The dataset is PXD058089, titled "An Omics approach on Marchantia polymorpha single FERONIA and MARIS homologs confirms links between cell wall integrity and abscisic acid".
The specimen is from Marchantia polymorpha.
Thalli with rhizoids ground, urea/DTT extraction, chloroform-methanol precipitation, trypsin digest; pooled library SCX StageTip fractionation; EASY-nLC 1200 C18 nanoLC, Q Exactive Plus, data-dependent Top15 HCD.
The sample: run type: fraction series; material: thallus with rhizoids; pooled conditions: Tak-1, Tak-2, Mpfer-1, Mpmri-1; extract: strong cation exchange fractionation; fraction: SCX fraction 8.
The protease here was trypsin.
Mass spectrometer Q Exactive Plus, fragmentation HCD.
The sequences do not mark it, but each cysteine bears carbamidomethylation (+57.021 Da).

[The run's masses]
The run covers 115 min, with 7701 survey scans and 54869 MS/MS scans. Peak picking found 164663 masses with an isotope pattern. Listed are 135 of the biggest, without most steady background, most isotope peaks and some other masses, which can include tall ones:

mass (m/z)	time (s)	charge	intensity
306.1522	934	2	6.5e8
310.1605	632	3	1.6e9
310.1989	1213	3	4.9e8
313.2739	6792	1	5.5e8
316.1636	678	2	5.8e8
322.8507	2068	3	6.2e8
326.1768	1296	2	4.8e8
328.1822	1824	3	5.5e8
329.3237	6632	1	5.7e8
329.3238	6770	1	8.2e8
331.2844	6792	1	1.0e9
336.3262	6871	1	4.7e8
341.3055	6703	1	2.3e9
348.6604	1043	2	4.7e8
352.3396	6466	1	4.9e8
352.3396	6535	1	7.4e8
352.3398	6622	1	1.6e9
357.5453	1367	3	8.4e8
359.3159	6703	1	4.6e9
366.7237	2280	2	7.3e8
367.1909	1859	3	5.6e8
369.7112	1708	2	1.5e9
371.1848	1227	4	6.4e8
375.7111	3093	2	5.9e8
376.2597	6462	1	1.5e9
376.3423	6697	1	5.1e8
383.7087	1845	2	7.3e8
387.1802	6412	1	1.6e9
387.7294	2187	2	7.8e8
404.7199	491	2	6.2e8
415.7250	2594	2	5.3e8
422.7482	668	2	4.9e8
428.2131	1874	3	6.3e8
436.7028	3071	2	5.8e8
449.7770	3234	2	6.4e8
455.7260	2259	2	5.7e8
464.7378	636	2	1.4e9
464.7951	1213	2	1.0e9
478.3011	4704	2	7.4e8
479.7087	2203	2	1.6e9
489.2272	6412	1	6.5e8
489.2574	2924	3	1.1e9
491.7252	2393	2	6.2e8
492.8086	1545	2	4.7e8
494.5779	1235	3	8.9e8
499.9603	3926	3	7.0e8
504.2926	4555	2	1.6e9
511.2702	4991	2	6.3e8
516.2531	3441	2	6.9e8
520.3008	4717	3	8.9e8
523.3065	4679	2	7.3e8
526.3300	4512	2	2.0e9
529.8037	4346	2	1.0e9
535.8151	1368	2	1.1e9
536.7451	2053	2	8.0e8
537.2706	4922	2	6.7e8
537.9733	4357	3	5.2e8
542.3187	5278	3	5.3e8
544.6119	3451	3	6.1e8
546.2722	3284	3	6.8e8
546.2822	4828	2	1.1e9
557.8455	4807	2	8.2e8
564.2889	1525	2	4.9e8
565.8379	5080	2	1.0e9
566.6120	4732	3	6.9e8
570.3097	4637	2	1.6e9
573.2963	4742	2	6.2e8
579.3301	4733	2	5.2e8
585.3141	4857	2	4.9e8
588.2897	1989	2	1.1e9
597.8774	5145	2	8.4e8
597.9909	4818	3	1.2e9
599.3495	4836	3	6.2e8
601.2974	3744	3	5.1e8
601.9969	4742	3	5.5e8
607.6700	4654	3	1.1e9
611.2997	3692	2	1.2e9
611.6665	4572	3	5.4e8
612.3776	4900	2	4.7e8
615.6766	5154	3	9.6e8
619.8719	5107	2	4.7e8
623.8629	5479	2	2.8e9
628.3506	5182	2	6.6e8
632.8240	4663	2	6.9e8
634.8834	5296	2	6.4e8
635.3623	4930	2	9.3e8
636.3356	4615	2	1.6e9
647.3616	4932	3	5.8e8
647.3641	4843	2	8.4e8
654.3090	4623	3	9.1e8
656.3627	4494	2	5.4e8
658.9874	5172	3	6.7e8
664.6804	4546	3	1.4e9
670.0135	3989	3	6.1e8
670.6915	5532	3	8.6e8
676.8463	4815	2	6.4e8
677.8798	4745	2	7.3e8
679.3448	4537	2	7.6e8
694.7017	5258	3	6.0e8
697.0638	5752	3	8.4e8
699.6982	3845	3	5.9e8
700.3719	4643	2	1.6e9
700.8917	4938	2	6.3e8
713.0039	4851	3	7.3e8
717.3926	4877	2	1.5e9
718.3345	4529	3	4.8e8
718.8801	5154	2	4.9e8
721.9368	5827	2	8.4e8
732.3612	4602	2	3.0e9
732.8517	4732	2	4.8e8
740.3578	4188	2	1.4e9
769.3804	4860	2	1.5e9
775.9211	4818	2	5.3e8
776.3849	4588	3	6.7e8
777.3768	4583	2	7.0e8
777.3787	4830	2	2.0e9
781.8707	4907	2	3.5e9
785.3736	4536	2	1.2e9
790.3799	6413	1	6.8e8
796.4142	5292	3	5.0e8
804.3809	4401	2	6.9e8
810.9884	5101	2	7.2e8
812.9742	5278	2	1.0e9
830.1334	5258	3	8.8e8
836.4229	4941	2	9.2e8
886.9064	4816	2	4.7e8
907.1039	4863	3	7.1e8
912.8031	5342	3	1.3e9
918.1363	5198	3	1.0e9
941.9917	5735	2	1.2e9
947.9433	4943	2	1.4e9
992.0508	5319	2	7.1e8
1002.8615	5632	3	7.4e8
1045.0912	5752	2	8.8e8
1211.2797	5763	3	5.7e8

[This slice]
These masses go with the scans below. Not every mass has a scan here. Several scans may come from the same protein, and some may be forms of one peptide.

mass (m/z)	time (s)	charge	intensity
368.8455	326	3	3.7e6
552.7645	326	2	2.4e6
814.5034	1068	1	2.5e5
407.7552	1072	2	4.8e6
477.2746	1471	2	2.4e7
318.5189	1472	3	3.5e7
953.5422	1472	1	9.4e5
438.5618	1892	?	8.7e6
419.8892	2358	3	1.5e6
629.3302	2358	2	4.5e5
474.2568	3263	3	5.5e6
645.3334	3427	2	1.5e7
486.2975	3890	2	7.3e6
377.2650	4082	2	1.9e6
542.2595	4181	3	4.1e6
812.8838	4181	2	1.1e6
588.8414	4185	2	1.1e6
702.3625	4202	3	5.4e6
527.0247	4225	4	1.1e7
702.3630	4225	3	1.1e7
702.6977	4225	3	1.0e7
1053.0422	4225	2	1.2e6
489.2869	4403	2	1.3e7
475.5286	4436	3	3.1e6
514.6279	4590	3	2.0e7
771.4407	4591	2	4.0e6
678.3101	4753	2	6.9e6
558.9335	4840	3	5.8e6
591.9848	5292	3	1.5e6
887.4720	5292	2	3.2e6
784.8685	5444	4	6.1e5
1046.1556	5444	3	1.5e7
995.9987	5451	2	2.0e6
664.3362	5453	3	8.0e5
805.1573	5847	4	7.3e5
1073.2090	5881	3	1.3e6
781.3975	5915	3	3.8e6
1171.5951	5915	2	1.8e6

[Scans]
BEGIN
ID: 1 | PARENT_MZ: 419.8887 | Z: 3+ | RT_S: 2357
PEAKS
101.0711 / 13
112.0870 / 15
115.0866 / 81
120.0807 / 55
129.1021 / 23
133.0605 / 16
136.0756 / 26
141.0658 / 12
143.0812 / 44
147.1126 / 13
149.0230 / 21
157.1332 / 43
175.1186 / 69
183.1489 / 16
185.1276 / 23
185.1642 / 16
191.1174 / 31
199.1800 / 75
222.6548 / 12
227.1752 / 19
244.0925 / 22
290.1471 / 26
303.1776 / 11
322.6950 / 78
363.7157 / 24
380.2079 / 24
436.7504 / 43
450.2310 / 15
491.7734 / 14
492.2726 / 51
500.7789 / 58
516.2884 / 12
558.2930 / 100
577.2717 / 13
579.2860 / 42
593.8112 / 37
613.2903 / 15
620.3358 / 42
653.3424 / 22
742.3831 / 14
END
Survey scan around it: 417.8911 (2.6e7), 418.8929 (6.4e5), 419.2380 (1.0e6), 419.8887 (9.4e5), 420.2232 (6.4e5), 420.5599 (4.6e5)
Fragment ions:
175.1186 y1 +R
222.6548 y3++ +IR
322.6950 y5++ +AE
380.2079 y6++ +D
436.7504 y7++ +L
500.7789 y8++ +Q
558.2930 y9++ +D
593.8112 y10++ +A
143.0812 b2 +AA
742.3831 y6-NH3
491.7734 y8-H2O++
115.0866 a2
244.0925 internal DQ
101.0711 Q immonium
112.0870 R-NH3 immonium
Plausible peptides:
1. AADQLDAEIRR, 99%
Protein: J domain-containing protein (AXG93_2189s1230, A0A176WQV3)

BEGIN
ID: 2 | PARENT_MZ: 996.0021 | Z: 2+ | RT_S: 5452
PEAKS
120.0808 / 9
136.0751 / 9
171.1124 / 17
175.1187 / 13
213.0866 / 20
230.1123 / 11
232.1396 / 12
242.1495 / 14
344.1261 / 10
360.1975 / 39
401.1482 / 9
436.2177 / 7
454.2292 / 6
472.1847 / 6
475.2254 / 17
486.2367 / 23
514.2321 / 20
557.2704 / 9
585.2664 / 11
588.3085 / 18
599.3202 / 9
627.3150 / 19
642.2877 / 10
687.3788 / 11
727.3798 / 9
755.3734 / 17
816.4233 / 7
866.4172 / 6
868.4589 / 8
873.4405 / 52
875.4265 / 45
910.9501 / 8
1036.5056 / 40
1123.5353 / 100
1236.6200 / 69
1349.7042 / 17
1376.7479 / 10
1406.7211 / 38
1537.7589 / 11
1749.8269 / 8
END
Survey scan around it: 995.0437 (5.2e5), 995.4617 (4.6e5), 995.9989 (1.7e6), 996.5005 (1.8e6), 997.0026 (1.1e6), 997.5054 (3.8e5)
Fragment ions:
175.1187 y1 +R
232.1396 y2 +G
360.1975 y3 +Q
475.2254 y4 +D
588.3085 y5 +L
687.3788 y6 +V
816.4233 y7 +E
873.4405 y8 +G
1036.5056 y9 +Y
1123.5353 y10 +S
1236.6200 y11 +L
1349.7042 y12 +L
1406.7211 y13 +G
1537.7589 y14 +M
875.4265 y16++ +PD
910.9501 y17++ +A
171.1124 b2 +LG
242.1495 b3 +A
454.2292 b5 +PD
585.2664 b6 +M
642.2877 b7 +G
755.3734 b8 +L
868.4589 b9 +L
866.4172 y16-H2O++
436.2177 b5-H2O
557.2704 a6
727.3798 a8
213.0866 internal PD
344.1261 internal PDM
401.1482 internal PDMG
514.2321 internal PDMGL
627.3150 internal PDMGLL
136.0751 Y immonium
Plausible peptides:
1. LGAPDMGLLSYGEVLDQGR, 99%
Protein: Isocitrate lyase (AXG93_4003s1240, A0A176WB41)

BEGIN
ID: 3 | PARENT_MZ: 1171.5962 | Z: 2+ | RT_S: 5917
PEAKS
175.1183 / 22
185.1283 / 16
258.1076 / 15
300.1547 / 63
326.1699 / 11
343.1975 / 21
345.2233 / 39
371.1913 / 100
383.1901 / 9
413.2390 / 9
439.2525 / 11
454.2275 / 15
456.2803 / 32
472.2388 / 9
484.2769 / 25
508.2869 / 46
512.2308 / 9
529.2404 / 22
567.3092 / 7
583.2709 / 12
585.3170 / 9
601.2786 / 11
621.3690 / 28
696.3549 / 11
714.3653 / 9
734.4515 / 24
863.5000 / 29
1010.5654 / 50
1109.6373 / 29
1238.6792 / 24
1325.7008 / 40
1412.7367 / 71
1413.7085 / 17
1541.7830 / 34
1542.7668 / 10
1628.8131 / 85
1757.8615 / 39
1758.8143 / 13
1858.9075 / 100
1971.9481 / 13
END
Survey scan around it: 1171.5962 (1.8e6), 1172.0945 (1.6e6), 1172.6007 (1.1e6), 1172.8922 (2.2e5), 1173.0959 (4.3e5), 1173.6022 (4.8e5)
Fragment ions:
175.1183 y1 +R
345.2233 y3 +GL
508.2869 y4 +Y
621.3690 y5 +L
734.4515 y6 +L
863.5000 y7 +E
1010.5654 y8 +F
1109.6373 y9 +V
1238.6792 y10 +E
1325.7008 y11 +S
1412.7367 y12 +S
1541.7830 y13 +E
1628.8131 y14 +S
1757.8615 y15 +E
1858.9075 y16 +T
185.1283 b2 +LA
300.1547 b3 +D
371.1913 b4 +A
484.2769 b5 +I
585.3170 b6 +T
714.3653 b7 +E
567.3092 b6-H2O
696.3549 b7-H2O
343.1975 a4
456.2803 a5
258.1076 internal ADA
Plausible peptides:
1. LADAITESESSEVFELLYGLR, 99%
Protein: Stress-response A/B barrel domain-containing protein (AXG93_150s1210, A0A176WEV8)

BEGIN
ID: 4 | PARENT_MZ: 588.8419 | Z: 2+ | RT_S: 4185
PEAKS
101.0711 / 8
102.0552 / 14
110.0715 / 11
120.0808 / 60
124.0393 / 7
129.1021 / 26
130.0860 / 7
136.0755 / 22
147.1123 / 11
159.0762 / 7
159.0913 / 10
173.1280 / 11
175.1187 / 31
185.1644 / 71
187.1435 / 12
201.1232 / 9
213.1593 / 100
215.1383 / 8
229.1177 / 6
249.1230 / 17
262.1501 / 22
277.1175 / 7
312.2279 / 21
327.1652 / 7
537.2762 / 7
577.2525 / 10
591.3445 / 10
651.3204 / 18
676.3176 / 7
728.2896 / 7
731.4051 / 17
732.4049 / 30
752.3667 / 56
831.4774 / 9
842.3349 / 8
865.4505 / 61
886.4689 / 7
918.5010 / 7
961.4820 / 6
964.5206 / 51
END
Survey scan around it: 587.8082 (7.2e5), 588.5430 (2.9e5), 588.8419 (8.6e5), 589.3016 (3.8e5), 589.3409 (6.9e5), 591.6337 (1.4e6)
Fragment ions:
175.1187 y1 +R
537.2762 y4 +SFQ
651.3204 y5 +N
752.3667 y6 +T
865.4505 y7 +L
964.5206 y8 +V
213.1593 b2 +VL
312.2279 b3 +V
185.1644 a2
187.1435 internal LT-CO
215.1383 internal LT
101.0711 Q immonium
120.0808 F immonium
Plausible peptides:
1. VLVLTNSFQR, 99%
Protein: Uncharacterized protein (AXG93_1433s1390, A0A176W920)

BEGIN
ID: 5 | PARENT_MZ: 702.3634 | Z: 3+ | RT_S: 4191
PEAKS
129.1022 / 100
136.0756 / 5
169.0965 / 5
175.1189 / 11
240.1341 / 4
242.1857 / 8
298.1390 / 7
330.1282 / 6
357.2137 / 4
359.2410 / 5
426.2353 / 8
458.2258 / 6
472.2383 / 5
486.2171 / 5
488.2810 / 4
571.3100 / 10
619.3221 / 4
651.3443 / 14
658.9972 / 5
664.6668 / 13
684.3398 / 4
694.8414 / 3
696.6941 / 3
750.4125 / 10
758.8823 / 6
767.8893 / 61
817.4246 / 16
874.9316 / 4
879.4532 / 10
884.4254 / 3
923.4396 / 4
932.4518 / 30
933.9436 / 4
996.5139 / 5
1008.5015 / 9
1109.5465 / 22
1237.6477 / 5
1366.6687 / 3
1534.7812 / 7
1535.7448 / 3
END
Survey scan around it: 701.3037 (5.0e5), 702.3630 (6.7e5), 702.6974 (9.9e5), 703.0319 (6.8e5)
Fragment ions:
175.1189 y1 +R
359.2410 y3 +AL
488.2810 y4 +E
651.3443 y5 +Y
750.4125 y6 +V
879.4532 y7 +E
1008.5015 y8 +E
1109.5465 y9 +T
1237.6477 y10 +K
619.3221 y10++
1366.6687 y11 +E
1534.7812 y13 +PA
767.8893 y13++
817.4246 y14++ +V
874.9316 y15++ +D
932.4518 y16++ +D
996.5139 y17++ +K
664.6668 y17+++
242.1857 b2 +IK
357.2137 b3 +D
472.2383 b4 +D
571.3100 b5 +V
758.8823 y13-H2O++
923.4396 y16-H2O++
696.6941 prec-NH3+++
169.0965 internal PA
298.1390 internal PAE
330.1282 internal DDV
426.2353 internal PAEK
458.2258 internal KDDV
136.0756 Y immonium
Plausible peptides:
1. IKDDVPAEKTEEVYEALR, 99%
Protein: Stress-response A/B barrel domain-containing protein (AXG93_150s1210, A0A176WEV8)

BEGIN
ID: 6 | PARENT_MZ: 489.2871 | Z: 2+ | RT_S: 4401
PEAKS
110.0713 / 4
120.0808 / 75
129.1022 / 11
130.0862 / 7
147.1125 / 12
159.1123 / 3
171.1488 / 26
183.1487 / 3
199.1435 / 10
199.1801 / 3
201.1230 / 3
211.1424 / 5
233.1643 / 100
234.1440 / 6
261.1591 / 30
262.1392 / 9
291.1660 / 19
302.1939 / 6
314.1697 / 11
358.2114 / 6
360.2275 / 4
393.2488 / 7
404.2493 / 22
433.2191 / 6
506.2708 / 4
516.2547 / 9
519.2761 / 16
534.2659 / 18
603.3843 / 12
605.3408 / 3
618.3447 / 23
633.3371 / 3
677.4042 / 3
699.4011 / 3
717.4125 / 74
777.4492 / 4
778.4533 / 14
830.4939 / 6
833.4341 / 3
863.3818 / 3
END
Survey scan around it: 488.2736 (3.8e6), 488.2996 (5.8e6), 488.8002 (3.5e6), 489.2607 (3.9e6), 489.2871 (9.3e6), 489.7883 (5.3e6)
Fragment ions:
147.1125 y1 +K
234.1440 y2 +S
291.1660 y3 +G
404.2493 y4 +I
519.2761 y5 +D
618.3447 y6 +V
717.4125 y7 +V
830.4939 y8 +I
261.1591 b2 +FI
360.2275 b3 +V
129.1022 y1-H2O
130.0862 y1-NH3
699.4011 y7-H2O
233.1643 a2
171.1488 internal VV-CO
199.1435 internal VV
314.1697 internal VVD
120.0808 F immonium
Plausible peptides:
1. FIVVDIGSK, 99%
Protein: Stress-response A/B barrel domain-containing protein (AXG93_150s1210, A0A176WEV8)

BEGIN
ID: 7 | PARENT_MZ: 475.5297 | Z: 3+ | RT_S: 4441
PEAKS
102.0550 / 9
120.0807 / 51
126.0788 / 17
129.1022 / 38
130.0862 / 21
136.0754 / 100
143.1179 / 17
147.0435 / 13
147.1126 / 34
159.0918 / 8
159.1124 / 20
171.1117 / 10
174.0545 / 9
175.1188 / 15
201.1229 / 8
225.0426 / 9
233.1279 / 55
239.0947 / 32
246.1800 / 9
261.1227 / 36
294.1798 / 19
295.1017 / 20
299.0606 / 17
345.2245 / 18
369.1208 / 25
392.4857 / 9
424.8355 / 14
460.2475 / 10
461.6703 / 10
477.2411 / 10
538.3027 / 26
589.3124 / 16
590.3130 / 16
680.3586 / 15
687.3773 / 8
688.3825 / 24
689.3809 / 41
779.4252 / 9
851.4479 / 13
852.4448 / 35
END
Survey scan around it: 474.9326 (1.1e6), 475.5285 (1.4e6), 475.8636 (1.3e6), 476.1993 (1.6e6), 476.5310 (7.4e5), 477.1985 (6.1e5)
Fragment ions: no assignments
Plausible peptides: unidentified

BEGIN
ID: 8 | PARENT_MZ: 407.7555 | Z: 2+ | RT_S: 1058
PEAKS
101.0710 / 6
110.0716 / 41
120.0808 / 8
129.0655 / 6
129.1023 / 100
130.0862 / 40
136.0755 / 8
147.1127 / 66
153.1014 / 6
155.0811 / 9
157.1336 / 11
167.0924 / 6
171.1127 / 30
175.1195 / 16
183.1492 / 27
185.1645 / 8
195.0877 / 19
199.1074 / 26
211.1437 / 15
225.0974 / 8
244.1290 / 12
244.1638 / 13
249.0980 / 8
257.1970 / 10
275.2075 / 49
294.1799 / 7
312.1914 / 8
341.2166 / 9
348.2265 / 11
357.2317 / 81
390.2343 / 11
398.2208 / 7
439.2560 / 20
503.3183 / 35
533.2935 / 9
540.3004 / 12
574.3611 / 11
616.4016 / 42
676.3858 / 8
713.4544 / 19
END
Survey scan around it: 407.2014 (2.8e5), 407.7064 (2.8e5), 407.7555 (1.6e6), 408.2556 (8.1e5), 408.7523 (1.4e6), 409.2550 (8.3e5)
Fragment ions:
147.1127 y1 +K
275.2075 y2 +K
390.2343 y3 +D
503.3183 y4 +L
616.4016 y5 +I
713.4544 y6 +P
357.2317 y6++
199.1074 b2 +TP
312.1914 b3 +I
540.3004 b5 +LD
129.1023 y1-H2O
130.0862 y1-NH3
257.1970 y2-H2O
348.2265 y6-H2O++
294.1799 b3-H2O
171.1127 a2
183.1492 internal PI-CO
211.1437 internal PI
244.1290 internal DK
439.2560 internal PILD
Plausible peptides:
1. TPILDKK, 99%
Protein: Isocitrate lyase (AXG93_4003s1240, A0A176WB41)

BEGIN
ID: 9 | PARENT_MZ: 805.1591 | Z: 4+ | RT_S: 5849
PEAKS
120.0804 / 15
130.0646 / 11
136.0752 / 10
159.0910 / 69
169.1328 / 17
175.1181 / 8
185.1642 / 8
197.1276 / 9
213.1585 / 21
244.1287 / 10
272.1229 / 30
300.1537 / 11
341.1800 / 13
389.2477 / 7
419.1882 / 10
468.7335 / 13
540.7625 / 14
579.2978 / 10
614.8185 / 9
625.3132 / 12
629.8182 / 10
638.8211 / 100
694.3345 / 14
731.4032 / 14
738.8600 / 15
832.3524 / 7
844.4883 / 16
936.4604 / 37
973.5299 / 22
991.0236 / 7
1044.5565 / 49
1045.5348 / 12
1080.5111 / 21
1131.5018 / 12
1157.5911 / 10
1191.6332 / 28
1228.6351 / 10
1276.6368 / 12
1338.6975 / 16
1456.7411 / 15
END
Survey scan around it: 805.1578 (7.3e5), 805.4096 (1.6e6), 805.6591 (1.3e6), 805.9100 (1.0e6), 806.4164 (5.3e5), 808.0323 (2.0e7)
Fragment ions:
175.1181 y1 +R
625.3132 y7
936.4604 y10 +PVD
468.7335 y10++
1080.5111 y12 +GS
540.7625 y12++
1276.6368 y14 +PV
638.8211 y14++
738.8600 y16++ +AE
213.1585 b2 +VL
1157.5911 b10
1228.6351 b11 +A
1456.7411 b13 +LD
629.8182 y14-H2O++
694.3345 y15-H2O++
185.1642 a2
169.1328 internal PV-CO
197.1276 internal PV
244.1287 internal VGS
272.1229 internal VDG
300.1537 internal ALD
341.1800 internal PVGS
159.0910 W immonium
Plausible peptides:
1. VLLPM(ox)MDDILALDWVAEPVGSPVDGGHGAAR, 45%
2. VLLPMM(ox)DDILALDWVAEPVGSPVDGGHGAAR, 45%
Positional isomers that this scan does not fully resolve.
Protein: Stress-response A/B barrel domain-containing protein (AXG93_150s1210, A0A176WEV8)

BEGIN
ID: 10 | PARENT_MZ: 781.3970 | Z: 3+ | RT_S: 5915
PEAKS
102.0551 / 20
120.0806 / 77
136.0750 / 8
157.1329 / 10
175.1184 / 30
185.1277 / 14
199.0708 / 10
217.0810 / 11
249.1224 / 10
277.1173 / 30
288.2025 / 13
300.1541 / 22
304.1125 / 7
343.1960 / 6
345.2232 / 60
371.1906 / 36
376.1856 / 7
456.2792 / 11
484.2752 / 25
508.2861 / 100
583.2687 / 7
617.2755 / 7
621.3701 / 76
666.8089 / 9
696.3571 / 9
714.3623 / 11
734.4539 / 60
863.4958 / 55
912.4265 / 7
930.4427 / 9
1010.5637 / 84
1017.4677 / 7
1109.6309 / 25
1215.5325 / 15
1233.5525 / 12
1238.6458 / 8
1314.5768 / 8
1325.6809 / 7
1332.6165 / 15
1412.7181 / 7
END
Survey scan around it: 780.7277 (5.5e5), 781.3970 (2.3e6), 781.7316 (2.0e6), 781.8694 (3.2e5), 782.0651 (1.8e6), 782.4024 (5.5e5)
The same neutral mass as scan 3, in a different charge state and at about the same time. Recurring here: scan 3's y1, y3, y4, y5, y6, y7, y8 and y9.
Fragment ions:
175.1184 y1 +R
288.2025 y2 +L
345.2232 y3 +G
508.2861 y4 +Y
621.3701 y5 +L
734.4539 y6 +L
863.4958 y7 +E
1010.5637 y8 +F
1109.6309 y9 +V
185.1277 b2 +LA
300.1541 b3 +D
371.1906 b4 +A
484.2752 b5 +I
714.3623 b7 +TE
930.4427 b9 +SE
1017.4677 b10 +S
1233.5525 b12 +SE
1332.6165 b13 +V
696.3571 b7-H2O
912.4265 b9-H2O
1215.5325 b12-H2O
157.1329 a2
343.1960 a4
456.2792 a5
199.0708 internal ES-H2O
217.0810 internal ES
249.1224 internal FE-CO
277.1173 internal FE
304.1125 internal SES
376.1856 internal EVF
102.0551 E immonium
120.0806 F immonium
136.0750 Y immonium
Plausible peptides:
1. LADAITESESSEVFELLYGLR, 99%
Protein: Stress-response A/B barrel domain-containing protein (AXG93_150s1210, A0A176WEV8)

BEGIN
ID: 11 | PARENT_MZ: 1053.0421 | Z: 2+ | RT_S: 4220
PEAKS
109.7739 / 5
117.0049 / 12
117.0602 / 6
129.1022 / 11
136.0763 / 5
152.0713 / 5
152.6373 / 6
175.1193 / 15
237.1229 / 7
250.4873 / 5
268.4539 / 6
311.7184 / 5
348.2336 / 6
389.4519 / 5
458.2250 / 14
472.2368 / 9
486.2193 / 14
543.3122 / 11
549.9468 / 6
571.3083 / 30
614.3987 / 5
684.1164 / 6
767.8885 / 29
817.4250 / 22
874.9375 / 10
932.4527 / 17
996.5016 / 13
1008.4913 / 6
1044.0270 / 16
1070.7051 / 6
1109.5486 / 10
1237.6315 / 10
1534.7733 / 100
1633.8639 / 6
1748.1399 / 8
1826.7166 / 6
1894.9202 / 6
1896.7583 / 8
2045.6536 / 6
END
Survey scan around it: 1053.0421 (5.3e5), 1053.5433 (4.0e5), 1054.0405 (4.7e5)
Same neutral mass as scan 5, at another charge and at about the same time. Shared peaks include that scan's y9, y10, y13, y13++, y14++, y15++, y16++ and y17++.
Fragment ions:
175.1193 y1 +R
1008.4913 y8
1109.5486 y9 +T
1237.6315 y10 +K
1534.7733 y13 +PAE
767.8885 y13++
1633.8639 y14 +V
817.4250 y14++
874.9375 y15++ +D
932.4527 y16++ +D
996.5016 y17++ +K
472.2368 b4
571.3083 b5 +V
543.3122 a5
1044.0270 prec-H2O++
458.2250 internal KDDV
136.0763 Y immonium
Plausible peptides:
1. IKDDVPAEKTEEVYEALR, 99%
Protein: Stress-response A/B barrel domain-containing protein (AXG93_150s1210, A0A176WEV8)

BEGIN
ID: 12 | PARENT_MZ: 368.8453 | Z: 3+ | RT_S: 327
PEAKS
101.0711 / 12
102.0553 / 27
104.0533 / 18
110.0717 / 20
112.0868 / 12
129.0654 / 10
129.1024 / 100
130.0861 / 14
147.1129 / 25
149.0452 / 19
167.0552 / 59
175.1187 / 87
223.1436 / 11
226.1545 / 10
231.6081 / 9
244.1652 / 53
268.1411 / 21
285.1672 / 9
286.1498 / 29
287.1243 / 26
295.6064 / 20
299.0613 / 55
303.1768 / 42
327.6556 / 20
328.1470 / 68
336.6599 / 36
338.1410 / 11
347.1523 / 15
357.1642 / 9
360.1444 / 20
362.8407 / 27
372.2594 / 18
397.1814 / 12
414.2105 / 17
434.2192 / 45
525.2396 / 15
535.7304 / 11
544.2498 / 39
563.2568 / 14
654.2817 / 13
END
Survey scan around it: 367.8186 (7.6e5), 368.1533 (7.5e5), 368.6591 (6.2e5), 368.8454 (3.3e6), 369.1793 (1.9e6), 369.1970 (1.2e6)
Fragment ions:
175.1187 y1 +R
303.1768 y2 +Q
434.2192 y3 +M
563.2568 y4 +E
285.1672 b2 +QR
414.2105 b3 +E
286.1498 y2-NH3
268.1411 b2-NH3
397.1814 b3-NH3
525.2396 b4-NH3
654.2817 b5-NH3
101.0711 a1
362.8407 prec-H2O+++
102.0553 E immonium
104.0533 M immonium
112.0868 R-NH3 immonium
Plausible peptides:
1. QREQEMQR, 99%
Protein: J domain-containing protein (AXG93_2189s1230, A0A176WQV3)

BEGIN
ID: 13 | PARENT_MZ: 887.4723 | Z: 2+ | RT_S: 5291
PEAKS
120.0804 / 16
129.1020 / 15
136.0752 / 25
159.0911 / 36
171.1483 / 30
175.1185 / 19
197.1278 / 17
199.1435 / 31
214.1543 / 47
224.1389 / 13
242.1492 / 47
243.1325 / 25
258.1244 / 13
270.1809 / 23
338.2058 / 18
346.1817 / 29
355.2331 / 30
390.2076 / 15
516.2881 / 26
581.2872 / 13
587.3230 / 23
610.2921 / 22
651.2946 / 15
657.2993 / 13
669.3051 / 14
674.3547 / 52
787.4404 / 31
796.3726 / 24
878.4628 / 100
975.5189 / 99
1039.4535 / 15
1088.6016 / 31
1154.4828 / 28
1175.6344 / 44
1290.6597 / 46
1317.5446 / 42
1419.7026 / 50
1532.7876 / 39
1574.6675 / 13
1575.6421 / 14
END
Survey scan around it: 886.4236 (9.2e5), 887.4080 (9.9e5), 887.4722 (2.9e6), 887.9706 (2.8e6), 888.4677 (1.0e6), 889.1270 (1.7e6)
Fragment ions:
175.1185 y1 +R
346.1817 y4 +GGG
516.2881 y6 +GL
587.3230 y7 +A
674.3547 y8 +S
787.4404 y9 +L
975.5189 y11 +ST
1088.6016 y12 +L
1175.6344 y13 +S
1290.6597 y14 +D
1419.7026 y15 +E
1532.7876 y16 +L
242.1492 b2 +QL
355.2331 b3 +L
224.1389 b2-H2O
338.2058 b3-NH3
581.2872 b5-H2O
669.3051 b6-NH3
214.1543 a2
878.4628 prec-H2O++
243.1325 internal LE
Plausible peptides:
1. QLLEDSLSTLSAGLGGGR, 99%
Protein: Isocitrate lyase (AXG93_4003s1240, A0A176WB41)
Likely also present: VVAWYDNEWGYSQR [z=2] - b2 199.1435, b3 270.1809, y3 390.2076, y5 610.2921, y6 796.3726, y8 1039.4535, y9 1154.4828, y10 1317.5446, y12 1574.6675

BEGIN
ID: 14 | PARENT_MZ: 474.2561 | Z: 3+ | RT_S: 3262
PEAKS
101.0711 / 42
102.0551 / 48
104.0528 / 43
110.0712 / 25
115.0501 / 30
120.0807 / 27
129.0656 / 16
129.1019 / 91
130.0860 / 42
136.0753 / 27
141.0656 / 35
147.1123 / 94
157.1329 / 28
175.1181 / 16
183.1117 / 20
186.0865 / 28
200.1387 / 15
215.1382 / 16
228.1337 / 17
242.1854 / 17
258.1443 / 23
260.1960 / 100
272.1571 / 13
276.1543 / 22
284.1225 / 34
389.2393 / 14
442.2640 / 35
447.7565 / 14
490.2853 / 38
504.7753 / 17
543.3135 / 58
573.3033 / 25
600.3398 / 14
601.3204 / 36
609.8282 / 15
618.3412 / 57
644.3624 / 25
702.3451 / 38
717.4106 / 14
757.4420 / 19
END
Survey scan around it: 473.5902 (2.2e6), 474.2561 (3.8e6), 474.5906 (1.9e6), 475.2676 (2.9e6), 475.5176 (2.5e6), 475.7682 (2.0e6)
Fragment ions:
147.1123 y1 +K
260.1960 y2 +L
543.3135 y5 +PAD
272.1571 y5++
644.3624 y6 +T
757.4420 y7 +L
447.7565 y8++ +H
504.7753 y9++ +N
618.3412 y11++ +NL
115.0501 b2 +GG
186.0865 b3 +A
129.1019 y1-H2O
130.0860 y1-NH3
242.1854 y2-H2O
609.8282 y11-NH3++
101.0711 internal GA-CO
129.0656 internal GA
200.1387 internal NL-CO
215.1382 internal LT
228.1337 internal NL
284.1225 internal PAD
110.0712 H immonium
Plausible peptides:
1. GGANLNHLTPADLK, 99%
Protein: Sugar phosphate transporter domain-containing protein (AXG93_2471s1120, A0A176W100)

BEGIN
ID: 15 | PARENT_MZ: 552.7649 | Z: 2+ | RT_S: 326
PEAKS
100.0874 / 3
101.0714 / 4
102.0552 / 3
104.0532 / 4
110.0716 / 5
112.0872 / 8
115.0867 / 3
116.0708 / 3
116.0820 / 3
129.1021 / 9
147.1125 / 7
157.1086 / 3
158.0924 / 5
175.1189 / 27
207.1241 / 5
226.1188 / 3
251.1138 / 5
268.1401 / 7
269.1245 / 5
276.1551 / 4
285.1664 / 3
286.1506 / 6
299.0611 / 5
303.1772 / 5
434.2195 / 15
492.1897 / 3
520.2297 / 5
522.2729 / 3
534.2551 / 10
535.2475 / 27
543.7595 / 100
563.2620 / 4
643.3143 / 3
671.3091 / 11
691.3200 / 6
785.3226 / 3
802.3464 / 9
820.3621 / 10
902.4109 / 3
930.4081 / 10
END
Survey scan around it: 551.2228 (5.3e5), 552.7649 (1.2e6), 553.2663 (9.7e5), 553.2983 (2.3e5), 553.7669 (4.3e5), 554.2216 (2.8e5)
The same neutral mass as scan 12, at another charge and at about the same time. Shared peaks include that scan's b2, y1, y2, y3 and y4.
Fragment ions:
175.1189 y1 +R
303.1772 y2 +Q
434.2195 y3 +M
563.2620 y4 +E
691.3200 y5 +Q
820.3621 y6 +E
285.1664 b2 +QR
671.3091 b5 +EQE
802.3464 b6 +M
930.4081 b7 +Q
157.1086 y1-H2O
158.0924 y1-NH3
286.1506 y2-NH3
268.1401 b2-NH3
785.3226 b6-NH3
101.0714 a1
643.3143 a5
902.4109 a7
543.7595 prec-H2O++
102.0552 E immonium
104.0532 M immonium
112.0872 R-NH3 immonium
Plausible peptides:
1. QREQEMQR, 99%
Protein: J domain-containing protein (AXG93_2189s1230, A0A176WQV3)

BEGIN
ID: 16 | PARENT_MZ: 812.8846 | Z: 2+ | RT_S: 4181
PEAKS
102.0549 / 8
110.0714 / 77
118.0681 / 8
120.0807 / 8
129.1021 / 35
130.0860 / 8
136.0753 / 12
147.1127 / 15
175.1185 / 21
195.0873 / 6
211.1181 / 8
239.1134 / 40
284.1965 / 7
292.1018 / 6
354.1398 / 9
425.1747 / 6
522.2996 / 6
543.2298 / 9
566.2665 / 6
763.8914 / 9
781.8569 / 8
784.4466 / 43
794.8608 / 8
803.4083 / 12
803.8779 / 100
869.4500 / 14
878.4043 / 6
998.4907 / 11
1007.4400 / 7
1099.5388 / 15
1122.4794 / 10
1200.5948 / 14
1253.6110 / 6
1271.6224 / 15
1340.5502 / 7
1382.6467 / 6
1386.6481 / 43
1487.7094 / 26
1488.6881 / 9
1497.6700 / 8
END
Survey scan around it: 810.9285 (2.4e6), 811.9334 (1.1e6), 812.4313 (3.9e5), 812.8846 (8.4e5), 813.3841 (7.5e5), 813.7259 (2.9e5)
Fragment ions:
175.1185 y1 +R
522.2996 y4 +LAY
869.4500 y7 +AFE
998.4907 y8 +E
1099.5388 y9 +T
1200.5948 y10 +T
1271.6224 y11 +A
1386.6481 y12 +D
1487.7094 y13 +T
239.1134 b2 +HT
354.1398 b3 +D
425.1747 b4 +A
1253.6110 y11-H2O
543.2298 b10-H2O++
211.1181 a2
803.8779 prec-H2O++
102.0549 E immonium
110.0714 H immonium
120.0807 F immonium
136.0753 Y immonium
Plausible peptides:
1. HTDATTEAFELAYR, 99%
Protein: Uncharacterized protein (AXG93_1433s1390, A0A176W920)

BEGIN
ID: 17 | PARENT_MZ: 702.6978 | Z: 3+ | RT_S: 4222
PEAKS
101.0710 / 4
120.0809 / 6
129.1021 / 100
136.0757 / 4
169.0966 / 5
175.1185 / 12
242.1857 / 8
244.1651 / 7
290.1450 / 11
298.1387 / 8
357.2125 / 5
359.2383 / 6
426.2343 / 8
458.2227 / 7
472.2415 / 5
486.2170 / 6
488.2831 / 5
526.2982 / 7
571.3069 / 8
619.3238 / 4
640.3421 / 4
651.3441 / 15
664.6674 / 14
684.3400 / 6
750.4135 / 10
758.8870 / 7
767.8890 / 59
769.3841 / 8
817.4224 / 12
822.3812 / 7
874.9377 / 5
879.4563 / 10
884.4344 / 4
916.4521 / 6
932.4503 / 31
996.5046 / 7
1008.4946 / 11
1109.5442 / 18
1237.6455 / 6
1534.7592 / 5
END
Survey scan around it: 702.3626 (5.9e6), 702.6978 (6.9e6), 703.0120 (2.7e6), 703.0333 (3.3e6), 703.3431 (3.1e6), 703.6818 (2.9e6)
Fragment ions:
175.1185 y1 +R
359.2383 y3 +AL
488.2831 y4 +E
651.3441 y5 +Y
750.4135 y6 +V
879.4563 y7 +E
1008.4946 y8 +E
1109.5442 y9 +T
1237.6455 y10 +K
619.3238 y10++
1534.7592 y13 +PAE
767.8890 y13++
817.4224 y14++ +V
874.9377 y15++ +D
932.4503 y16++ +D
996.5046 y17++ +K
664.6674 y17+++
242.1857 b2 +IK
357.2125 b3 +D
472.2415 b4 +D
571.3069 b5 +V
758.8870 y13-H2O++
169.0966 internal PA
298.1387 internal PAE
426.2343 internal PAEK
458.2227 internal KDDV
136.0757 Y immonium
Plausible peptides:
1. IKDDVPAEKTEEVYEALR selected as M+1, 99%
Protein: Stress-response A/B barrel domain-containing protein (AXG93_150s1210, A0A176WEV8)

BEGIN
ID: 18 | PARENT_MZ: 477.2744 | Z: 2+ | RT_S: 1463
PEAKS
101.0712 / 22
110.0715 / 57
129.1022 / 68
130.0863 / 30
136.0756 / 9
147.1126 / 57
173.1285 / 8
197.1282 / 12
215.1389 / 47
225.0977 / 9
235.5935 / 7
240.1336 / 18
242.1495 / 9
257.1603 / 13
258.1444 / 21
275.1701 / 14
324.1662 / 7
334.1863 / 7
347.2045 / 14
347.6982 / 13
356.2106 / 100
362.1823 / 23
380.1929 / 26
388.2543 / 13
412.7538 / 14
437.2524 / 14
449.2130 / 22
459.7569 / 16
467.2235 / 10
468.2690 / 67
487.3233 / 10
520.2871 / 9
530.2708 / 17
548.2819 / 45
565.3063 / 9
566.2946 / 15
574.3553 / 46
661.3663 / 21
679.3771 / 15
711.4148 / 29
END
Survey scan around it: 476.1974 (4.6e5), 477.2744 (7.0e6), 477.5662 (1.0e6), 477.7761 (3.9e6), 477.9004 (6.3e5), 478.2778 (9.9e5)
Fragment ions:
147.1126 y1 +K
275.1701 y2 +Q
388.2543 y3 +L
487.3233 y4 +V
574.3553 y5 +S
711.4148 y6 +H
356.2106 y6++
412.7538 y7++ +L
380.1929 b3 +ELH
467.2235 b4 +S
566.2946 b5 +V
679.3771 b6 +L
129.1022 y1-H2O
130.0863 y1-NH3
257.1603 y2-H2O
258.1444 y2-NH3
347.2045 y6-H2O++
347.6982 y6-NH3++
362.1823 b3-H2O
449.2130 b4-H2O
548.2819 b5-H2O
661.3663 b6-H2O
215.1389 a2
468.2690 prec-H2O++
225.0977 internal HS
242.1495 internal LQ
324.1662 internal HSV
437.2524 internal LHSV
101.0712 Q immonium
110.0715 H immonium
Plausible peptides:
1. ELHSVLQK, 99%
Protein: Stress-response A/B barrel domain-containing protein (AXG93_150s1210, A0A176WEV8)

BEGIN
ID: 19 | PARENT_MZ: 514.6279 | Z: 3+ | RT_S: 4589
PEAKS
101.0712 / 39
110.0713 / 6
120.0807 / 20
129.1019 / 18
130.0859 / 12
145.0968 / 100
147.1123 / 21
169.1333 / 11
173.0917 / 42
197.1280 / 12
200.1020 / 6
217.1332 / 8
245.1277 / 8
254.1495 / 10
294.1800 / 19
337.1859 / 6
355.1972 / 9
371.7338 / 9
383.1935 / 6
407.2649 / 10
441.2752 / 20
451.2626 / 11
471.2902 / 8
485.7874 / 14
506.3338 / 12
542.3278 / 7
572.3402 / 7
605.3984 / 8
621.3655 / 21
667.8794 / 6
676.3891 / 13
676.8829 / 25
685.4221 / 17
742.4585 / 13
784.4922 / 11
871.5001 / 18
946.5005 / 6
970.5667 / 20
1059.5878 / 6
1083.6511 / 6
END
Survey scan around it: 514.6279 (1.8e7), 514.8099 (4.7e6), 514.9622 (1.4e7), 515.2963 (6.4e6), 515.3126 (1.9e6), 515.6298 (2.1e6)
Fragment ions:
147.1123 y1 +K
294.1800 y2 +F
407.2649 y3 +L
506.3338 y4 +V
605.3984 y5 +V
742.4585 y6 +H
371.7338 y6++
871.5001 y7 +E
970.5667 y8 +V
485.7874 y8++
1083.6511 y9 +I
542.3278 y9++
621.3655 y11++ +GT
173.0917 b2 +TA
129.1019 y1-H2O
130.0859 y1-NH3
676.3891 y12-H2O++
676.8829 y12-NH3++
145.0968 a2
200.1020 internal AQ
101.0712 Q immonium
110.0713 H immonium
120.0807 F immonium
Plausible peptides:
1. TAQGTIVEHVVLFK, 99%
Protein: Stress-response A/B barrel domain-containing protein (AXG93_150s1210, A0A176WEV8)
Likely also present: FPVLTPNLK [z=2] - b2 245.1277, y4 471.2902, y5 572.3402, y6 685.4221, y7 784.4922

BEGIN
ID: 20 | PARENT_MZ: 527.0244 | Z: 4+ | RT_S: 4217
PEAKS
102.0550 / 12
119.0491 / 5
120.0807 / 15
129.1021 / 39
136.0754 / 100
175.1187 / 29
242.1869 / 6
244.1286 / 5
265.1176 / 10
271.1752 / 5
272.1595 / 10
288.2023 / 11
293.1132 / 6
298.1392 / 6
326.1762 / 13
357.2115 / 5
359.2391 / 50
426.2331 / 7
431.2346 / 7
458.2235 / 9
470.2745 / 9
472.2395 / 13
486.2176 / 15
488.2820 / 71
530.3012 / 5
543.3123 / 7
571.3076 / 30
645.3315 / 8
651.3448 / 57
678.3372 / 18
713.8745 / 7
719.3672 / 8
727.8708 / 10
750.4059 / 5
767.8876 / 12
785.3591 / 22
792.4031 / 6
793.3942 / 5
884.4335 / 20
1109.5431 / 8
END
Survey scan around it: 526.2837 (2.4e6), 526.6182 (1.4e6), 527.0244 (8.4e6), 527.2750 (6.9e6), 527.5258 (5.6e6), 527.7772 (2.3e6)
The same neutral mass as scan 5, at another charge and at about the same time. The peaks in common include that scan's b5, y1, y3, y4, y5, y6, y9 and y13++.
Fragment ions:
175.1187 y1 +R
288.2023 y2 +L
359.2391 y3 +A
488.2820 y4 +E
651.3448 y5 +Y
326.1762 y5++
750.4059 y6 +V
1109.5431 y9 +TEE
719.3672 y12++ +AEK
767.8876 y13++ +P
242.1869 b2 +IK
357.2115 b3 +D
472.2395 b4 +D
571.3076 b5 +V
678.3372 b12++
727.8708 b13++ +V
271.1752 y2-NH3
470.2745 y4-H2O
543.3123 a5
244.1286 internal KD
265.1176 internal YE-CO
293.1132 internal YE
298.1392 internal PAE
426.2331 internal PAEK
458.2235 internal KDDV
102.0550 E immonium
136.0754 Y immonium
Plausible peptides:
1. IKDDVPAEKTEEVYEALR, 99%
Protein: Stress-response A/B barrel domain-containing protein (AXG93_150s1210, A0A176WEV8)
Likely also present: SEDKVILFDVQQR [z=3] - y3 431.2346, y4 530.3012, y5 645.3315, y6 792.4031

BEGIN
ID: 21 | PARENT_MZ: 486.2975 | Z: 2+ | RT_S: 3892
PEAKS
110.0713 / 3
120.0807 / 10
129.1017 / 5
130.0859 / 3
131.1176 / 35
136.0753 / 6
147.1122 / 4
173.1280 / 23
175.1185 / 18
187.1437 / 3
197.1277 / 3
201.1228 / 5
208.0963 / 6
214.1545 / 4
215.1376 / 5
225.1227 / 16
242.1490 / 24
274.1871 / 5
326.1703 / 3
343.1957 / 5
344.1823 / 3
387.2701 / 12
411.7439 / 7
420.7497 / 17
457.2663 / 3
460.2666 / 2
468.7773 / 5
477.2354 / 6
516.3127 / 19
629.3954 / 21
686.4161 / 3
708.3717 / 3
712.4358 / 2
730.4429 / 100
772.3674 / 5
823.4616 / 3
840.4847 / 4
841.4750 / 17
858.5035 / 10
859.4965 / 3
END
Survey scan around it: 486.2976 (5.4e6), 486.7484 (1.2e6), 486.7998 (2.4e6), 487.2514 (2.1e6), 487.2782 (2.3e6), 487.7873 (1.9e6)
Fragment ions:
175.1185 y1 +R
274.1871 y2 +V
387.2701 y3 +L
516.3127 y4 +E
629.3954 y5 +L
730.4429 y6 +T
858.5035 y7 +Q
242.1490 b2 +LQ
343.1957 b3 +T
712.4358 y6-H2O
840.4847 y7-H2O
841.4750 y7-NH3
420.7497 y7-H2O++
225.1227 b2-NH3
326.1703 b3-NH3
214.1545 a2
187.1437 internal TL-CO
197.1277 internal TL-H2O
215.1376 internal TL
344.1823 internal TLE
457.2663 internal TLEL
Plausible peptides:
1. LQTLELVR, 99%
Protein: biotin synthase (AXG93_4689s1580, A0A176WM00)

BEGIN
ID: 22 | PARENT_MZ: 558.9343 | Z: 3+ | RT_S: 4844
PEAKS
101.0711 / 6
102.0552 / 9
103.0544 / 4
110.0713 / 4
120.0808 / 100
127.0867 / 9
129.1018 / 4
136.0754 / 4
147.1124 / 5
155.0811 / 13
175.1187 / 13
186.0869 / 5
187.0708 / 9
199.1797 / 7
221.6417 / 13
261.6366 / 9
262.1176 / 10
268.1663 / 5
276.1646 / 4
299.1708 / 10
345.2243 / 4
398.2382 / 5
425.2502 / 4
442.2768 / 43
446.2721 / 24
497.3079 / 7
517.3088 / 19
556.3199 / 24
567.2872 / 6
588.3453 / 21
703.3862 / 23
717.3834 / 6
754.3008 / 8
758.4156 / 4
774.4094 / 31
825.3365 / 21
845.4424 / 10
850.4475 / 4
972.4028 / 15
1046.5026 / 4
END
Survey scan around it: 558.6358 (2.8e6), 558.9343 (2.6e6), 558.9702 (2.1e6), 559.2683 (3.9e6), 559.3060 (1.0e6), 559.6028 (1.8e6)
Fragment ions:
175.1187 y1 +R
345.2243 y3 +GL
442.2768 y4 +P
221.6417 y4++
556.3199 y5 +N
703.3862 y6 +F
754.3008 b7
825.3365 b8 +A
972.4028 b9 +F
425.2502 y4-NH3
127.0867 internal PG-CO
155.0811 internal PG
187.0708 internal DA
262.1176 internal FN
268.1663 internal PGL
102.0552 E immonium
110.0713 H immonium
120.0808 F immonium
Plausible peptides:
1. GSEHDLDAFFNPGLR, 99%
Protein: J domain-containing protein (AXG93_2189s1230, A0A176WQV3)

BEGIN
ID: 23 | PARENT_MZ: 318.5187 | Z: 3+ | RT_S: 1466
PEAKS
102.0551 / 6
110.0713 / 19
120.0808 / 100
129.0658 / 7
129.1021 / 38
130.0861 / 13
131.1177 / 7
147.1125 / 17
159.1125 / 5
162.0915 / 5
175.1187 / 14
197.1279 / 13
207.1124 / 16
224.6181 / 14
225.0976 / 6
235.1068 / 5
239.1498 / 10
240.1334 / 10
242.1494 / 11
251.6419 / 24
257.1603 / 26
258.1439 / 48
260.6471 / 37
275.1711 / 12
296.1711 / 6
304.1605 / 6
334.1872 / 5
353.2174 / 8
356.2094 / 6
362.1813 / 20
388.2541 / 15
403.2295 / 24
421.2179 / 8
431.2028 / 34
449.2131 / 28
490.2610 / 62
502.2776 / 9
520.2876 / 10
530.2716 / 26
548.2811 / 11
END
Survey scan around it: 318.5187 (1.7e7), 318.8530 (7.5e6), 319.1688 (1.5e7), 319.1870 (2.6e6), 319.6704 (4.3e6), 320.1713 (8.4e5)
The same neutral mass as scan 18, in a different charge state and at about the same time. Recurring here: that scan's y1, y2, y3 and y6++.
Fragment ions:
147.1125 y1 +K
275.1711 y2 +Q
388.2541 y3 +L
356.2094 y6++ +HSV
129.1021 y1-H2O
130.0861 y1-NH3
257.1603 y2-H2O
258.1439 y2-NH3
362.1813 b3-H2O
449.2131 b4-H2O
548.2811 b5-H2O
102.0551 a1
110.0713 H immonium
Plausible peptides:
1. ELHSVLQK, 99%
Protein: Stress-response A/B barrel domain-containing protein (AXG93_150s1210, A0A176WEV8)

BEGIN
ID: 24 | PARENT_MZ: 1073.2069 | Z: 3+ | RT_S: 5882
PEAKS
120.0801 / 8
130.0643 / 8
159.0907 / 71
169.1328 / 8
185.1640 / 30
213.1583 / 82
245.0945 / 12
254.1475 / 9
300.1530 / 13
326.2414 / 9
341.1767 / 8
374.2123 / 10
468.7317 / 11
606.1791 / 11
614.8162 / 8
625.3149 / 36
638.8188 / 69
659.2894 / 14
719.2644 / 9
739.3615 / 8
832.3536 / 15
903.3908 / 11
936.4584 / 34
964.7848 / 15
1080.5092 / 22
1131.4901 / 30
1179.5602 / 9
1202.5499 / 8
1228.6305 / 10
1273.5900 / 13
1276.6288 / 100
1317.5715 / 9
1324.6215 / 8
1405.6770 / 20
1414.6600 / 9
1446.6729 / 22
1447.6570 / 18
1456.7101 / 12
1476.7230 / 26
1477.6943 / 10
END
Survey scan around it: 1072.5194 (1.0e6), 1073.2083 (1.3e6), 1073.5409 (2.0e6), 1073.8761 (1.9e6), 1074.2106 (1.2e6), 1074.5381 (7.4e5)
Fragment ions:
374.2123 y4
625.3149 y7 +GGH
936.4584 y10 +PVD
468.7317 y10++
1080.5092 y12 +GS
1276.6288 y14 +PV
638.8188 y14++
1405.6770 y15 +E
1476.7230 y16 +A
1324.6215 y26++
1446.6729 y28++ +PM(ox)
964.7848 y28+++
213.1583 b2 +VL
326.2414 b3 +L
1228.6305 b11
185.1640 a2
245.0945 internal PM(ox)
254.1475 internal PVG
300.1530 internal ALD
341.1767 internal PVGS
719.2644 internal PM(ox)MDDI
159.0907 W immonium
Plausible peptides:
1. VLLPM(ox)MDDILALDWVAEPVGSPVDGGHGAAR, 60%
2. VLLPMM(ox)DDILALDWVAEPVGSPVDGGHGAAR, 30%
Positional isomers that this scan does not fully resolve.
Protein: Stress-response A/B barrel domain-containing protein (AXG93_150s1210, A0A176WEV8)

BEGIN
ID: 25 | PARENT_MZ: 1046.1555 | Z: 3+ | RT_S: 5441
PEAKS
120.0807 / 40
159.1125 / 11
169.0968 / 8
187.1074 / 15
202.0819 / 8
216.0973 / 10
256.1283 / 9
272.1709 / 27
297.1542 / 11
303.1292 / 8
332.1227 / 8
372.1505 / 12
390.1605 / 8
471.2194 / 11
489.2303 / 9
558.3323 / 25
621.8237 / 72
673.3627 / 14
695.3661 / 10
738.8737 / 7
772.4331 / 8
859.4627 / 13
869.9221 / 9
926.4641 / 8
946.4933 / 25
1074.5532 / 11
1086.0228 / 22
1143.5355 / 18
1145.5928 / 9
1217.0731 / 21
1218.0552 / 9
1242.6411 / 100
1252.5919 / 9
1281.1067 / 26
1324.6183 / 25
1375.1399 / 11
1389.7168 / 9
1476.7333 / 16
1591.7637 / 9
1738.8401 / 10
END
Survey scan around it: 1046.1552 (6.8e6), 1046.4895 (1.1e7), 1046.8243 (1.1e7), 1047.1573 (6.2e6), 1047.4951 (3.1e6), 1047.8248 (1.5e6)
Fragment ions:
272.1709 y2 +PR
558.3323 y5 +ASK
673.3627 y6 +D
772.4331 y7 +V
859.4627 y8 +S
946.4933 y9 +S
1074.5532 y10 +Q
1145.5928 y11 +A
1242.6411 y12 +P
621.8237 y12++
1389.7168 y13 +F
695.3661 y13++
1476.7333 y14 +S
738.8737 y14++
1591.7637 y15 +D
1738.8401 y16 +F
869.9221 y16++
926.4641 y17++ +I
1086.0228 y20++ +GFD
1143.5355 y21++ +D
1217.0731 y22++ +F
1252.5919 y23++ +A
1281.1067 y24++ +G
1324.6183 y25++ +S
1375.1399 y26++ +T
187.1074 b2 +VS
489.2303 b5 +SNT
169.0968 b2-H2O
256.1283 b3-H2O
471.2194 b5-H2O
159.1125 a2
202.0819 internal SN
216.0973 internal NT
297.1542 internal PAQ
303.1292 internal SNT
390.1605 internal SSNT
120.0807 F immonium
Plausible peptides:
1. VSSNTSGAFDGFDIFDSFPAQSSVDASKPR, 99%
Protein: J domain-containing protein (AXG93_2189s1230, A0A176WQV3)

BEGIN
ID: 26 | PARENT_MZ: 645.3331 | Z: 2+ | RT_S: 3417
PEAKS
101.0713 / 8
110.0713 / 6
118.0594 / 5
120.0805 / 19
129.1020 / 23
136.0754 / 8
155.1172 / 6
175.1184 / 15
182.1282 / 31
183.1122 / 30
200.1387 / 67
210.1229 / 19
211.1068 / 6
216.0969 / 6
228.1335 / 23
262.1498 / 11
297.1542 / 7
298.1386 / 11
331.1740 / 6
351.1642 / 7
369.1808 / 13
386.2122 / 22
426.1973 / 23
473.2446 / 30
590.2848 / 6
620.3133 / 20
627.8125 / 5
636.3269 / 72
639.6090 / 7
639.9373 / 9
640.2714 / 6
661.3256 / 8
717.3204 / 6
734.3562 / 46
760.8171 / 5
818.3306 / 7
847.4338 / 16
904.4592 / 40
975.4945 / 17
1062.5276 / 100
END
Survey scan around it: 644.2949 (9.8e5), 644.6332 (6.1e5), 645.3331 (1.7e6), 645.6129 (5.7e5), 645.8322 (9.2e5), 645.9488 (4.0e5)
Fragment ions:
175.1184 y1 +R
386.2122 y3 +PN
473.2446 y4 +S
620.3133 y5 +F
734.3562 y6 +N
847.4338 y7 +L
975.4945 y9 +AG
1062.5276 y10 +S
228.1335 b2 +QV
210.1229 b2-H2O
211.1068 b2-NH3
297.1542 b3-H2O
298.1386 b3-NH3
426.1973 b5-NH3
101.0713 a1
200.1387 a2
636.3269 prec-H2O++
216.0969 internal SAG
120.0805 F immonium
Plausible peptides:
1. QVSAGLNFSPNR, 99%
Protein: Stress-response A/B barrel domain-containing protein (AXG93_150s1210, A0A176WEV8)

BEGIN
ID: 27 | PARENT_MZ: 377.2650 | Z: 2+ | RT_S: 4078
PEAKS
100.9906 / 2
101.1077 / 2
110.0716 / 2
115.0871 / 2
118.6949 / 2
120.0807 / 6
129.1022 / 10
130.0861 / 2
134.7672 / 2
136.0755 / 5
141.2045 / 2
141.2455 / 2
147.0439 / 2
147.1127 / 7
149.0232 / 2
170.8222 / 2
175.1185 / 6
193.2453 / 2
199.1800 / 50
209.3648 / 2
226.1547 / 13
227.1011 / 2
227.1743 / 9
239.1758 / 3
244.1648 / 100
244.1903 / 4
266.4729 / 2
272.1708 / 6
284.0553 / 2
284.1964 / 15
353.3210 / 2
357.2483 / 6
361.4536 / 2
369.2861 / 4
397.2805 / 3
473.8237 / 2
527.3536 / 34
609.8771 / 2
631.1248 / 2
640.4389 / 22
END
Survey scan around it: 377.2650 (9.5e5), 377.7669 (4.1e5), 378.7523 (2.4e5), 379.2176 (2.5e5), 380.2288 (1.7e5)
Fragment ions:
147.1127 y1 +K
244.1648 y2 +P
357.2483 y3 +I
527.3536 y5 +GL
640.4389 y6 +L
227.1743 b2 +IL
284.1964 b3 +G
397.2805 b4 +L
129.1022 y1-H2O
130.0861 y1-NH3
226.1547 y2-H2O
199.1800 a2
369.2861 a4
101.1077 K immonium
Plausible peptides:
1. ILGLIPK, 99%
Protein: biotin synthase (AXG93_4689s1580, A0A176WM00)

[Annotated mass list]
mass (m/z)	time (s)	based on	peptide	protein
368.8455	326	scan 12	QREQEMQR	J domain-containing protein (A0A176WQV3)
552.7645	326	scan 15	QREQEMQR	J domain-containing protein (A0A176WQV3)
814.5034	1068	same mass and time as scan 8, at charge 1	TPILDKK	Isocitrate lyase (A0A176WB41)
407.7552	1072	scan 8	TPILDKK	Isocitrate lyase (A0A176WB41)
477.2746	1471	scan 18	ELHSVLQK	Stress-response A/B barrel domain-containing protein (A0A176WEV8)
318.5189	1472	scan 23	ELHSVLQK	Stress-response A/B barrel domain-containing protein (A0A176WEV8)
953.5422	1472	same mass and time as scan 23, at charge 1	ELHSVLQK	Stress-response A/B barrel domain-containing protein (A0A176WEV8)
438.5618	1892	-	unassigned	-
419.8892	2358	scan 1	AADQLDAEIRR	J domain-containing protein (A0A176WQV3)
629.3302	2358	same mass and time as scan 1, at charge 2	AADQLDAEIRR	J domain-containing protein (A0A176WQV3)
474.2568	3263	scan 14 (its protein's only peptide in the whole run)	GGANLNHLTPADLK	Sugar phosphate transporter domain-containing protein (A0A176W100) (rests on one peptide)
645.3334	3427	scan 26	QVSAGLNFSPNR	Stress-response A/B barrel domain-containing protein (A0A176WEV8)
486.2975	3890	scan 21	LQTLELVR	biotin synthase (A0A176WM00)
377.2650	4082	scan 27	ILGLIPK	biotin synthase (A0A176WM00)
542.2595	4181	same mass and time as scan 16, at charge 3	HTDATTEAFELAYR	Uncharacterized protein (A0A176W920)
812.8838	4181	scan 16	HTDATTEAFELAYR	Uncharacterized protein (A0A176W920)
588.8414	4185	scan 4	VLVLTNSFQR	Uncharacterized protein (A0A176W920)
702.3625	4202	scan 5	IKDDVPAEKTEEVYEALR	Stress-response A/B barrel domain-containing protein (A0A176WEV8)
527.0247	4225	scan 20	IKDDVPAEKTEEVYEALR	Stress-response A/B barrel domain-containing protein (A0A176WEV8)
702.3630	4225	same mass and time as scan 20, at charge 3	IKDDVPAEKTEEVYEALR	Stress-response A/B barrel domain-containing protein (A0A176WEV8)
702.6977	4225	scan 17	IKDDVPAEKTEEVYEALR selected as M+1	Stress-response A/B barrel domain-containing protein (A0A176WEV8)
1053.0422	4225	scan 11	IKDDVPAEKTEEVYEALR	Stress-response A/B barrel domain-containing protein (A0A176WEV8)
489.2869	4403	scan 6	FIVVDIGSK	Stress-response A/B barrel domain-containing protein (A0A176WEV8)
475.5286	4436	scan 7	unassigned	-
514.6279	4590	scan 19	TAQGTIVEHVVLFK	Stress-response A/B barrel domain-containing protein (A0A176WEV8)
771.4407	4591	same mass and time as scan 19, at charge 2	TAQGTIVEHVVLFK	Stress-response A/B barrel domain-containing protein (A0A176WEV8)
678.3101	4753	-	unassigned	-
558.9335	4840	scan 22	GSEHDLDAFFNPGLR	J domain-containing protein (A0A176WQV3)
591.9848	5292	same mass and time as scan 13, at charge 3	QLLEDSLSTLSAGLGGGR	Isocitrate lyase (A0A176WB41)
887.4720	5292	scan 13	QLLEDSLSTLSAGLGGGR	Isocitrate lyase (A0A176WB41)
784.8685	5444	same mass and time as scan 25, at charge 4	VSSNTSGAFDGFDIFDSFPAQSSVDASKPR	J domain-containing protein (A0A176WQV3)
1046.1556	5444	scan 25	VSSNTSGAFDGFDIFDSFPAQSSVDASKPR	J domain-containing protein (A0A176WQV3)
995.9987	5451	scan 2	LGAPDMGLLSYGEVLDQGR	Isocitrate lyase (A0A176WB41)
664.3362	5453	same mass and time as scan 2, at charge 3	LGAPDMGLLSYGEVLDQGR	Isocitrate lyase (A0A176WB41)
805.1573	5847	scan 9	VLLPM(ox)MDDILALDWVAEPVGSPVDGGHGAAR (site uncertain)	Stress-response A/B barrel domain-containing protein (A0A176WEV8)
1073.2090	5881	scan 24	VLLPM(ox)MDDILALDWVAEPVGSPVDGGHGAAR (site uncertain)	Stress-response A/B barrel domain-containing protein (A0A176WEV8)
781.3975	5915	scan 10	LADAITESESSEVFELLYGLR	Stress-response A/B barrel domain-containing protein (A0A176WEV8)
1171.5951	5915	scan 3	LADAITESESSEVFELLYGLR	Stress-response A/B barrel domain-containing protein (A0A176WEV8)

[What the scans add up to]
- Scans 1, 12, 15, 22 and 25: 4 peptides of J domain-containing protein (AXG93_2189s1230, A0A176WQV3). These scans cover residues 275-304, 738-752, 835-842 and 850-860 of its 949 residues.
- Scans 2, 8 and 13: 3 peptides of Isocitrate lyase (AXG93_4003s1240, A0A176WB41). These scans cover residues 179-197, 345-351 and 458-475 of its 615 residues.
- Scans 3, 5, 6, 9, 10, 11, 17, 18, 19, 20, 23, 24 and 26: 7 peptides of Stress-response A/B barrel domain-containing protein (AXG93_150s1210, A0A176WEV8). These scans cover residues 127-158, 211-241, 247-267, 275-286, 312-319 and 329-337 of its 337 residues.
- Scans 4 and 16: 2 peptides of Uncharacterized protein (AXG93_1433s1390, A0A176W920). These scans cover residues 109-118 and 316-329 of its 393 residues.
- Scans 21 and 27: 2 peptides of biotin synthase (AXG93_4689s1580, A0A176WM00). These scans cover residues 272-279 and 405-411 of its 434 residues.